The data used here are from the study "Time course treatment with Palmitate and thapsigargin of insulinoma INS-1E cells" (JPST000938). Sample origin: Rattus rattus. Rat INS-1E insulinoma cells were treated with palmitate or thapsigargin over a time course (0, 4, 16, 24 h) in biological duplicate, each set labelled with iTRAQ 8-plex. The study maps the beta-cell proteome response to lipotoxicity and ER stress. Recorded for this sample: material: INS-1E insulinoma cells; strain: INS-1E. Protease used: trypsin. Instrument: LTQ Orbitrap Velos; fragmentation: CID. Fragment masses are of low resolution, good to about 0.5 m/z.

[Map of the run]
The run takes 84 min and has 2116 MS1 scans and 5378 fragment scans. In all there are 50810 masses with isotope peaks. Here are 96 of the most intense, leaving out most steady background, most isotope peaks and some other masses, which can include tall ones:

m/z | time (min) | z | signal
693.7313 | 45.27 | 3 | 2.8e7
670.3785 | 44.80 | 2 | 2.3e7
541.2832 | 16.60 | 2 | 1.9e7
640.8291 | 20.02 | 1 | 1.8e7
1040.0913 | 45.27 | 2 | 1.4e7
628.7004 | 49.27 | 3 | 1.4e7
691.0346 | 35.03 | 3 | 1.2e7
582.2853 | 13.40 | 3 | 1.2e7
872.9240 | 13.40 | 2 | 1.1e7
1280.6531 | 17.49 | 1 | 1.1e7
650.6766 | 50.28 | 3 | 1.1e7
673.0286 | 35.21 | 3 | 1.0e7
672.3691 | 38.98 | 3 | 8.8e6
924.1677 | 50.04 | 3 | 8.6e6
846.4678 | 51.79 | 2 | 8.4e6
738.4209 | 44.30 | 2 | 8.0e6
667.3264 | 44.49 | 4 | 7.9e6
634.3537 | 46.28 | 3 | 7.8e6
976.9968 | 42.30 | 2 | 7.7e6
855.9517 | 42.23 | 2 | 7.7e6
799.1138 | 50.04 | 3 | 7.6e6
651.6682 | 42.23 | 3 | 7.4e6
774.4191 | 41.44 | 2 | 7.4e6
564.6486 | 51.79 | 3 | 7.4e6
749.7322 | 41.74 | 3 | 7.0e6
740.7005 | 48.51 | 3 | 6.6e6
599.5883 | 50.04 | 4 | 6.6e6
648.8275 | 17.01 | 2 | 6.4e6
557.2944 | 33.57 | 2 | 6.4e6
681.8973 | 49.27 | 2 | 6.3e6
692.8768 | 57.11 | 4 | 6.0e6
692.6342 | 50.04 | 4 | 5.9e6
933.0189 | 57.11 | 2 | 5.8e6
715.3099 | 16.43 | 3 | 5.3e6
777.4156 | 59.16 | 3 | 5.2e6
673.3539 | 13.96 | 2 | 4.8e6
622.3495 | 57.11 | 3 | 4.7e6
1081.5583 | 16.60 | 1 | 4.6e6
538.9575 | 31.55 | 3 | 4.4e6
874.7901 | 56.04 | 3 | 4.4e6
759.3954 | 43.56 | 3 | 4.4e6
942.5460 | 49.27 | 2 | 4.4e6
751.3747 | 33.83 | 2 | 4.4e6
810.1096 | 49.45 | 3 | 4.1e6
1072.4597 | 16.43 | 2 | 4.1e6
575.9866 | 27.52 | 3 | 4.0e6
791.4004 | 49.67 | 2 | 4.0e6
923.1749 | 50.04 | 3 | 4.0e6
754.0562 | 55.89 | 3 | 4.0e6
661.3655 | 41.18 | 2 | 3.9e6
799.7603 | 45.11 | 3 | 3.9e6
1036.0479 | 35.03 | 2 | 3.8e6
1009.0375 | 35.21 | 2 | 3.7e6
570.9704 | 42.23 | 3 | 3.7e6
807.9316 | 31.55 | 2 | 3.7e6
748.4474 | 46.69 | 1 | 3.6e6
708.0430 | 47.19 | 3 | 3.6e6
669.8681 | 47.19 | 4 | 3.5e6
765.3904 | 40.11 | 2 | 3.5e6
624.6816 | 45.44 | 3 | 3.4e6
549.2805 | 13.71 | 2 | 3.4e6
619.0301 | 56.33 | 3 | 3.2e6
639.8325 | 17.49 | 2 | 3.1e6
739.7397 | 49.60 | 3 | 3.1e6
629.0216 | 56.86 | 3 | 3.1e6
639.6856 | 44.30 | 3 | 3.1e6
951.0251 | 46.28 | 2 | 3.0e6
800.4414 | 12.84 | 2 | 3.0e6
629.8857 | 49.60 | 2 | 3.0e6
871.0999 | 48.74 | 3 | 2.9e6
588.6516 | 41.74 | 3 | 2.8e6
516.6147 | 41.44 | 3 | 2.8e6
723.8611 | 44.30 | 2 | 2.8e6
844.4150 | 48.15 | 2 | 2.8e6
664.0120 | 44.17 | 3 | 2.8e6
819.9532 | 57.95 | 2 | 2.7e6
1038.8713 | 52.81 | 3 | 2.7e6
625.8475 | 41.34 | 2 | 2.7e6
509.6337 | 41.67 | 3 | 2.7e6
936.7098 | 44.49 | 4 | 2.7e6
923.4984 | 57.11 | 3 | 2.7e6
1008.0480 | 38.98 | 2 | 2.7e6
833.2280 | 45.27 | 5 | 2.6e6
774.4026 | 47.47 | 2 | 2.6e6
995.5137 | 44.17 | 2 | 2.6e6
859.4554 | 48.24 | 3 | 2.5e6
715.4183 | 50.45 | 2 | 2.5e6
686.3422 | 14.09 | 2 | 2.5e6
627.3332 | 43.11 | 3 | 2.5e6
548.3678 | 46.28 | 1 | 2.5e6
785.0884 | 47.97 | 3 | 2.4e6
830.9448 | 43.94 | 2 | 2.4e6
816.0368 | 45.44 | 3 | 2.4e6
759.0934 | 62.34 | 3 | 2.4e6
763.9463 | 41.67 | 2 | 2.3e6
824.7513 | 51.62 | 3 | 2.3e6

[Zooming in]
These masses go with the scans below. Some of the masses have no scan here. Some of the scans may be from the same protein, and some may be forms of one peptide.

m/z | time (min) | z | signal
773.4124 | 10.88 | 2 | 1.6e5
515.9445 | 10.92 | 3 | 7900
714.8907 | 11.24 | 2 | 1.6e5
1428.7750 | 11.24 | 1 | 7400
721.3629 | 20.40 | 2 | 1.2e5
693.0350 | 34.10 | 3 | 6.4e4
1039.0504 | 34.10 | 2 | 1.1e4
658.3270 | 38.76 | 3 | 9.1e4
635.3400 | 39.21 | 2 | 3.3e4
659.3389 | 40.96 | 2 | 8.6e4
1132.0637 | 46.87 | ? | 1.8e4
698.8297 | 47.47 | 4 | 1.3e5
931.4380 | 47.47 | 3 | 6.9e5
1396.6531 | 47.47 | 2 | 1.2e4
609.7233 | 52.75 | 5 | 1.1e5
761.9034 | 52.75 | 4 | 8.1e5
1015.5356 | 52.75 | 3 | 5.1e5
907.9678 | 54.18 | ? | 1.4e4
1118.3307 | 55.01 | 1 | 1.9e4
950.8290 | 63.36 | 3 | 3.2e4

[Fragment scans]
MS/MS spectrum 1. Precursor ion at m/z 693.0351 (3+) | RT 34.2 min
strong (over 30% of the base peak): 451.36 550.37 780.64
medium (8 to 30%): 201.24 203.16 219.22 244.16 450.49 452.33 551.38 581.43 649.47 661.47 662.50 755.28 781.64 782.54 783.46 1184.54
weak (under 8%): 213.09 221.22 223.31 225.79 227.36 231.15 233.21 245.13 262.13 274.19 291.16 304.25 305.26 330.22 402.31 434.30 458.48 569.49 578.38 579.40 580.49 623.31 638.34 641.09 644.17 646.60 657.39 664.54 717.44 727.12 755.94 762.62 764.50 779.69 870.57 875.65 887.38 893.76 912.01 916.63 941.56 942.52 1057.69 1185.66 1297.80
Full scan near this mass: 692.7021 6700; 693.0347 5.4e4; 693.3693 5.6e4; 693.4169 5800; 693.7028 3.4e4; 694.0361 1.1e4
Assigned peaks: 451.36: y1; 550.37: y2; 780.64: y4; 893.76: y5; 581.43: b2; 783.46: b4; 870.57: b5; 941.56: b6; 1184.54: b8; 1297.80: b9; 649.47: b9++; 764.50: b11++; 661.47: y3-H2O; 875.65: y5-H2O; 755.28: b11-H2O++ or a4; 452.33: y1 isotope; 551.38: y2 isotope; 781.64: y4 isotope; 1185.66: b8 isotope
Match: (itraq8)-EM(ox)TTSADQITEVK(itraq8) [99%]
Protein: protein-serine/threonine phosphatase (Ssh2, A0ABK0L091, Rattus norvegicus)

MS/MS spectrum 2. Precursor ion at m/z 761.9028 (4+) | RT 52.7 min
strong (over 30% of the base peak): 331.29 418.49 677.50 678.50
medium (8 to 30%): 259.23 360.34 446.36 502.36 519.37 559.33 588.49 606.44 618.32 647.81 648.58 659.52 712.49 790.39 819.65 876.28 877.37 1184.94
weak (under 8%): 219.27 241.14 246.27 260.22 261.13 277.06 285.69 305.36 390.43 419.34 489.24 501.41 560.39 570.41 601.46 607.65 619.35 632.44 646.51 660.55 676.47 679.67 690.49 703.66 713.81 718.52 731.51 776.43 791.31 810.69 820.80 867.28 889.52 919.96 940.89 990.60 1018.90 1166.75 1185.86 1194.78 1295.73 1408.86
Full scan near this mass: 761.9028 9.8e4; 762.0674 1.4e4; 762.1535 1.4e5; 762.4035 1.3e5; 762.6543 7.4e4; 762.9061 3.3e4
Assigned peaks: 331.29: y3; 446.36: y4; 559.33: y5; 712.49: y10++; 819.65: y12++; 1184.94: y18++; 790.39: y18+++; 418.49: b1; 519.37: b2; 606.44: b3; 677.50: b4; 889.52: b6; 501.41: b2-H2O; 588.49: b3-H2O; 659.52: b4-H2O; 390.43: a1; 647.81: y9++ or b9++; 876.28: y13++ or b13++; 419.34: b1 isotope; 560.39: y5 isotope; 660.55: b4-H2O isotope; 678.50: b4 isotope
Match: (itraq8)-ITSAPDM(ox)EEILTESESK(itraq8)LDGVR [99%]
Protein: Translin-associated protein X (Tsnax, Q9JHB5, Rattus norvegicus)

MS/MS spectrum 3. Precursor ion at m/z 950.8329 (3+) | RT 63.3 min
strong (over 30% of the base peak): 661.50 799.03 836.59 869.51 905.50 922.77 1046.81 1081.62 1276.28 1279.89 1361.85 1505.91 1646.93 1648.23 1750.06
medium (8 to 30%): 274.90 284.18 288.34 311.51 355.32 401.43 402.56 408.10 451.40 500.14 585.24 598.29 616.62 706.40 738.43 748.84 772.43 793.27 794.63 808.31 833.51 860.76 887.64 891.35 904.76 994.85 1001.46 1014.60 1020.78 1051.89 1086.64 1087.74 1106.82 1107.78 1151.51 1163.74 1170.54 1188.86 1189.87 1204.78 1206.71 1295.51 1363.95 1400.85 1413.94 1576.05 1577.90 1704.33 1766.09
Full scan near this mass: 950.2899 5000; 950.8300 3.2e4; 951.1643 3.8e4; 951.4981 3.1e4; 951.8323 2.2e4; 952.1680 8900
Assigned peaks: none made
Match: unknown

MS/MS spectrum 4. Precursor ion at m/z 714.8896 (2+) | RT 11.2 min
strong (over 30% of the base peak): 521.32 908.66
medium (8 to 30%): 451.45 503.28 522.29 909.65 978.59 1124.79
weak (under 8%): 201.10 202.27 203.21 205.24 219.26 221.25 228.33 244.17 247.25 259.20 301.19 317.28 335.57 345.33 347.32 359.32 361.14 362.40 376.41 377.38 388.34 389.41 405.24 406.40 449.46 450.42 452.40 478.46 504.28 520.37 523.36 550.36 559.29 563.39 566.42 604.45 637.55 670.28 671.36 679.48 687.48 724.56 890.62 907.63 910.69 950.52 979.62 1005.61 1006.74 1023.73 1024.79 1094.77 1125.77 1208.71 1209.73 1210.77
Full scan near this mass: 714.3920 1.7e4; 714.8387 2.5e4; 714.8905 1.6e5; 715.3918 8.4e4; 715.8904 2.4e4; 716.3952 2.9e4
Assigned peaks: 451.45: y1; 566.42: y2; 908.66: y6; 1023.73: y7; 406.40: b1; 521.32: b2; 978.59: b7; 890.62: y6-H2O; 503.28: b2-H2O or y7-H2O++; 452.40: y1 isotope; 522.29: b2 isotope; 909.65: y6 isotope; 979.62: b7 isotope; 1024.79: y7 isotope
Match: (itraq8)-TDPSSADK(itraq8) [99%]
Protein: GrpE protein homolog 1, mitochondrial (Grpel1, P97576, Rattus norvegicus)

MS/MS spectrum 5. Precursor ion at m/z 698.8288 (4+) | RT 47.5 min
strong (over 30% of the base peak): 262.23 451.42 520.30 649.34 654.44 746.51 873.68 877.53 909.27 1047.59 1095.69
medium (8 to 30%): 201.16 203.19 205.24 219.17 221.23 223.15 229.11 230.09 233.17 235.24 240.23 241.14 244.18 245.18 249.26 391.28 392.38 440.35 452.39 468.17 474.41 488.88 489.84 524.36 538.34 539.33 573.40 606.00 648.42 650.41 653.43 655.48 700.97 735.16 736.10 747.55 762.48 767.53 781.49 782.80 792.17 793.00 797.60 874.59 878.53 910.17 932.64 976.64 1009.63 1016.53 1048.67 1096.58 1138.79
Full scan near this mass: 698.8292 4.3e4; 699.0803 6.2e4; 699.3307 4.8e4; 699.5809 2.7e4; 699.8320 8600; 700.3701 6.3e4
Assigned peaks: 451.42: y3; 792.17: y13++; 873.68: y14++; 909.27: y15++; 520.30: b2; 649.34: b3; 762.48: b4; 877.53: b5; 976.64: b6; 1047.59: b7; 452.39: y3 isotope; 650.41: b3 isotope; 878.53: b5 isotope; 1048.67: b7 isotope
Match: (itraq8)-SQEIDVAYIC(cam)SESSSHEDYIR [99%]
Protein: Biliverdin reductase A (Blvra, P46844, Rattus norvegicus)

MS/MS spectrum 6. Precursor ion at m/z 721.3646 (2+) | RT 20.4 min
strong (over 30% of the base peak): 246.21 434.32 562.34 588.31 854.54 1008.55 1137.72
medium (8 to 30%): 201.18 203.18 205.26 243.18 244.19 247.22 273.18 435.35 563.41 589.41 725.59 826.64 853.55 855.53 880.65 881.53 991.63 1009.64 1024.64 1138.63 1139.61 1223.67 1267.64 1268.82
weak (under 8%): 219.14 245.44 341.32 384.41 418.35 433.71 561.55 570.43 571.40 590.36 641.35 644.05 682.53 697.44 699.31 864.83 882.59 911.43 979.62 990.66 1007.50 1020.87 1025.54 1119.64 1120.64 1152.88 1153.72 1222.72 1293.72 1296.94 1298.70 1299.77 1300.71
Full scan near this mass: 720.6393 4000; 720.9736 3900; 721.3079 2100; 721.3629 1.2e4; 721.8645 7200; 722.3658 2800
Assigned peaks: 418.35: y3; 588.31: y5; 880.65: y7; 1008.55: y8; 434.32: b1; 562.34: b2; 725.59: b3; 854.54: b4; 911.43: b5; 1024.64: b6; 1267.64: b8; 273.18: y2-NH3; 570.43: y5-H2O; 571.40: y5-NH3; 990.66: y8-H2O; 1007.50: b6-NH3; 697.44: a3; 435.35: b1 isotope; 563.41: b2 isotope; 589.41: y5 isotope; 855.53: b4 isotope; 881.53: y7 isotope; 1009.64: y8 isotope; 1025.54: b6 isotope
Match: (itraq8)-EQYEGLQDR [99%]
Protein: Microtubule-actin cross-linking factor 1 (Macf1, D3ZHV2, Rattus norvegicus)

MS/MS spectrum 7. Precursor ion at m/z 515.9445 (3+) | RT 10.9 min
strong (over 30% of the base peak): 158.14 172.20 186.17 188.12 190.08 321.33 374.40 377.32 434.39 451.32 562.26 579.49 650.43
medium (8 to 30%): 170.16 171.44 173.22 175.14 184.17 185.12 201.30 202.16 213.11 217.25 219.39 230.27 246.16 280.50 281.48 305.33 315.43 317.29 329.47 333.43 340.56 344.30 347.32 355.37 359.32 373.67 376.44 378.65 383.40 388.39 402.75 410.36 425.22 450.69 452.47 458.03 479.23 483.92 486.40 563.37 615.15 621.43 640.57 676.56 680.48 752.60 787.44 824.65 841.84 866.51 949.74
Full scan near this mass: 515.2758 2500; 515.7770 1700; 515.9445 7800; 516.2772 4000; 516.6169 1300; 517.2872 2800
Assigned peaks: 451.32: y1; 579.49: y2; 680.48: y3; 434.39: b1; 650.43: b3; 866.51: b5; 452.47: y1 isotope
Match: (itraq8)-ETDSETQK(itraq8) [95%]
Protein: Erbin (Erbin, A0A8I6AE43, Rattus norvegicus)

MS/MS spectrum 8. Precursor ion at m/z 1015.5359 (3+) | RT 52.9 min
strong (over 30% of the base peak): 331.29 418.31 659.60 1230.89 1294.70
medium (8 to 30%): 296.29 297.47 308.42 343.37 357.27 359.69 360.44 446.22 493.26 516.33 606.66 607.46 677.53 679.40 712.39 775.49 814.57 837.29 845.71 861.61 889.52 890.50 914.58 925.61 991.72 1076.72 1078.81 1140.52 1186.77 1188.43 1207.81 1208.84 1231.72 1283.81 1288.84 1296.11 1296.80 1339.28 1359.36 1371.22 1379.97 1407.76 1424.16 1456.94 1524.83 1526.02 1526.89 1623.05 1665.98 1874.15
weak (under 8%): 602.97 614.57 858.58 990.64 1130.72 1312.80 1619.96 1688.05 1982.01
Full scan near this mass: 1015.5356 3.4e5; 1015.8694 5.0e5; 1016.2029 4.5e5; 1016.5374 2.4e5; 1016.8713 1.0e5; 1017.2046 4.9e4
The same neutral mass as scan 2, in a different charge state and at about the same time. The peaks in common include scan 2's b1, b4, b6, y3, y4 and y10++.
Assigned peaks: 331.29: y3; 446.22: y4; 991.72: y6; 1207.81: y8; 712.39: y10++; 1524.83: y11; 418.31: b1; 677.53: b4; 889.52: b6; 1294.70: b9; 1407.76: b10; 1619.96: y12-H2O; 659.60: b4-H2O; 861.61: a6; 1078.81: y7 or y16++; 1208.84: y8 isotope; 1526.02: y11 isotope
Match: (itraq8)-ITSAPDM(ox)EEILTESESK(itraq8)LDGVR [99%]
Protein: Translin-associated protein X (Tsnax, Q9JHB5, Rattus norvegicus)

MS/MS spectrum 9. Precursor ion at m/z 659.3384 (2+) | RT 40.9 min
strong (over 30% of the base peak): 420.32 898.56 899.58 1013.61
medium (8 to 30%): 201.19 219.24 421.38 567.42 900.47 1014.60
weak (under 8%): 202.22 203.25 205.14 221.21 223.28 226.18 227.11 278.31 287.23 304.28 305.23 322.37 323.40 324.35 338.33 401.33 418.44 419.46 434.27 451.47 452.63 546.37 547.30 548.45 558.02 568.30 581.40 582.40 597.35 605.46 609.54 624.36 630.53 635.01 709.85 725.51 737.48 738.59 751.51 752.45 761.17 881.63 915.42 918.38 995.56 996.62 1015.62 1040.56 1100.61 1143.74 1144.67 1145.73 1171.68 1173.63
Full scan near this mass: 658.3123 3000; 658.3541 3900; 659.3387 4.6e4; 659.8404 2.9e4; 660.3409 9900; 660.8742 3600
Assigned peaks: 304.28: y2; 581.40: y4; 751.51: y6; 898.56: y7; 420.32: b1; 567.42: b2; 624.36: b3; 737.48: b4; 1014.60: b6; 401.33: y3-NH3; 996.62: b6-H2O; 421.38: b1 isotope; 568.30: b2 isotope; 582.40: y4 isotope; 738.59: b4 isotope; 752.45: y6 isotope; 899.58: y7 isotope; 1015.62: b6 isotope
Match: (itraq8)-N(deam)FGLYNER [99%]
Protein: Aspartate aminotransferase, cytoplasmic (Got1, P13221, Rattus norvegicus)

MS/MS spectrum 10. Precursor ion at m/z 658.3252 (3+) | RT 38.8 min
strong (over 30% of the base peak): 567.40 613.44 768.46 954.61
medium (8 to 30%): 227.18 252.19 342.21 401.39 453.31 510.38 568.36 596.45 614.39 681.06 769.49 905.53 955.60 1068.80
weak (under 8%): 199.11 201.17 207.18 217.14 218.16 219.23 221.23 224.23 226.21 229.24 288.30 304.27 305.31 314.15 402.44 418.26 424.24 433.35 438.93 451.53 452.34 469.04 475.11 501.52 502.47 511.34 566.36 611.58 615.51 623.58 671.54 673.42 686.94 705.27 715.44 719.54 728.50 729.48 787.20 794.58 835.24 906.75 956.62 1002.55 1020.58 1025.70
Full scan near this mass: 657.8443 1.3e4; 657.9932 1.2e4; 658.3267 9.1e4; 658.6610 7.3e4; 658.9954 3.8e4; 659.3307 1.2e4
Assigned peaks: 288.30: y2; 401.39: y3; 613.44: y5; 728.50: y6; 954.61: y8; 1068.80: y9; 452.34: b1; 567.40: b2; 768.46: b4; 905.53: b5; 453.31: b5++; 510.38: b6++; 681.06: b9++; 596.45: y5-NH3; 1002.55: b6-NH3; 402.44: y3 isotope; 568.36: b2 isotope; 614.39: y5 isotope; 769.49: b4 isotope; 955.60: y8 isotope
Match: (itraq8)-FDSNHNPEDPDIIR [99%]
Protein: Erbin (Erbin, A0A8I6AE43, Rattus norvegicus)

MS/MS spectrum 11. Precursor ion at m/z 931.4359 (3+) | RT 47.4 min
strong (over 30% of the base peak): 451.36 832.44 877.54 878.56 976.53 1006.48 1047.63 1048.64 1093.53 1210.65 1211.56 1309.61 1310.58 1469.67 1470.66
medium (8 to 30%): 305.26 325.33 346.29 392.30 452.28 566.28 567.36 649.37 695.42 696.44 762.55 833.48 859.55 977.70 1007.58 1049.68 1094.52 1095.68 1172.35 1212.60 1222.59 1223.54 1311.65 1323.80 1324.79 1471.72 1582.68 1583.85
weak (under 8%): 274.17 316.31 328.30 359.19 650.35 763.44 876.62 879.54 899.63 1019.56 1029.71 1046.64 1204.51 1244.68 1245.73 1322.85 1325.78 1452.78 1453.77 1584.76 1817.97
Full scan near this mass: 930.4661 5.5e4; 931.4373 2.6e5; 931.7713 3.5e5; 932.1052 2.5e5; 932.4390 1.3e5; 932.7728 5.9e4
The same neutral mass as scan 5, at another charge and at about the same time. Recurring here: that scan's b3, b4, b5, b6, b7 and y3.
Assigned peaks: 451.36: y3; 566.28: y4; 695.42: y5; 832.44: y6; 1006.48: y8; 1093.53: y9; 1222.59: y10; 1469.67: y12; 1582.68: y13; 392.30: b1; 649.37: b3; 325.33: b3++; 762.55: b4; 877.54: b5; 976.53: b6; 1047.63: b7; 1210.65: b8; 1323.80: b9; 1204.51: y10-H2O; 859.55: b5-H2O; 1029.71: b7-H2O; 1019.56: a7; 1309.61: y11 or b20++; 452.28: y3 isotope; 650.35: b3 isotope; 696.44: y5 isotope; 763.44: b4 isotope; 833.48: y6 isotope; 878.56: b5 isotope; 977.70: b6 isotope; 1007.58: y8 isotope; 1048.64: b7 isotope; 1094.52: y9 isotope; 1211.56: b8 isotope; 1324.79: b9 isotope; 1583.85: y13 isotope
Match: (itraq8)-SQEIDVAYIC(cam)SESSSHEDYIR [99%]
Protein: Biliverdin reductase A (Blvra, P46844, Rattus norvegicus)

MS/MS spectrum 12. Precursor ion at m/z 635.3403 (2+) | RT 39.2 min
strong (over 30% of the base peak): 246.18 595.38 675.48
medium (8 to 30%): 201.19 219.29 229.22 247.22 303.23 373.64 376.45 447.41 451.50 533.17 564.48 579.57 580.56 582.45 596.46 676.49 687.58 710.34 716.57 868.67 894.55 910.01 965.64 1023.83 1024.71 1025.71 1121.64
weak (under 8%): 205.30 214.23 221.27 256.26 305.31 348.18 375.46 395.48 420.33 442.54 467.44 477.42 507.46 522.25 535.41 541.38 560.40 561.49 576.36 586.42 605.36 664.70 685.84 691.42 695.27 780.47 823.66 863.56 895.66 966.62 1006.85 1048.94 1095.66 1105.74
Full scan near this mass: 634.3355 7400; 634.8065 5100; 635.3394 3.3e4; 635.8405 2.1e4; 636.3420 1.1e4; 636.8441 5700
Assigned peaks: 246.18: y2; 595.38: y5; 710.34: y6; 894.55: y8; 376.45: b1; 447.41: b2; 560.40: b3; 675.48: b4; 1024.71: b7; 1095.66: b8; 229.22: y2-NH3; 596.46: y5 isotope; 676.49: b4 isotope; 895.66: y8 isotope; 1025.71: b7 isotope
Match: (itraq8)-AALDFSDAR [99%]
Protein: Ryanodine receptor 2 (Ryr2, B0LPN4, Rattus norvegicus)

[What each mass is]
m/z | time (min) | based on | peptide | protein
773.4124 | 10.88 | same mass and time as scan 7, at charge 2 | (itraq8)-ETDSETQK(itraq8) | Erbin
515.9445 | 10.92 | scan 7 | (itraq8)-ETDSETQK(itraq8) | Erbin
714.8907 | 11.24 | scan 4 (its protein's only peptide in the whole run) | (itraq8)-TDPSSADK(itraq8) | Grpel1 (rests on one peptide)
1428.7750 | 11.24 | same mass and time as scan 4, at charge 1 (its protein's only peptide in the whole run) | (itraq8)-TDPSSADK(itraq8) | Grpel1 (rests on one peptide)
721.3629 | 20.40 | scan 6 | (itraq8)-EQYEGLQDR | Macf1
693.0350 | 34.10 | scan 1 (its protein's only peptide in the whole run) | (itraq8)-EM(ox)TTSADQITEVK(itraq8) | Ssh2 (rests on one peptide)
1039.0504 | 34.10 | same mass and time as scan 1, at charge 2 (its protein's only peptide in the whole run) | (itraq8)-EM(ox)TTSADQITEVK(itraq8) | Ssh2 (rests on one peptide)
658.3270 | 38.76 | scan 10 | (itraq8)-FDSNHNPEDPDIIR | Erbin
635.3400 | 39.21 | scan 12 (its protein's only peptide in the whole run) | (itraq8)-AALDFSDAR | Ryr2 (rests on one peptide)
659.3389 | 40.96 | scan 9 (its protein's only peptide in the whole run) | (itraq8)-N(deam)FGLYNER | Got1 (rests on one peptide)
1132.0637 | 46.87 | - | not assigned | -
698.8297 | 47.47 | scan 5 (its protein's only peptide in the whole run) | (itraq8)-SQEIDVAYIC(cam)SESSSHEDYIR | Blvra (rests on one peptide)
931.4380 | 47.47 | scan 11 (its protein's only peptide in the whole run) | (itraq8)-SQEIDVAYIC(cam)SESSSHEDYIR | Blvra (rests on one peptide)
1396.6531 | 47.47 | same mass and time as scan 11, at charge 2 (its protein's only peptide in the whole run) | (itraq8)-SQEIDVAYIC(cam)SESSSHEDYIR | Blvra (rests on one peptide)
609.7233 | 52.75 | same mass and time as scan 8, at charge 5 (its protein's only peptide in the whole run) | (itraq8)-ITSAPDM(ox)EEILTESESK(itraq8)LDGVR | Tsnax (rests on one peptide)
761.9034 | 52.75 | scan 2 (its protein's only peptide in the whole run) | (itraq8)-ITSAPDM(ox)EEILTESESK(itraq8)LDGVR | Tsnax (rests on one peptide)
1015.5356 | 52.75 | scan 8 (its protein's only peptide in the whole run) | (itraq8)-ITSAPDM(ox)EEILTESESK(itraq8)LDGVR | Tsnax (rests on one peptide)
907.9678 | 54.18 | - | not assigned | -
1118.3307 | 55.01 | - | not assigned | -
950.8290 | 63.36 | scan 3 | not assigned | -

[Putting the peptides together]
- Scans 7 and 10: 2 peptides of Erbin (Erbin, A0A8I6AE43, Rattus norvegicus). These scans cover residues 412-419 and 942-955 of its 1451 residues.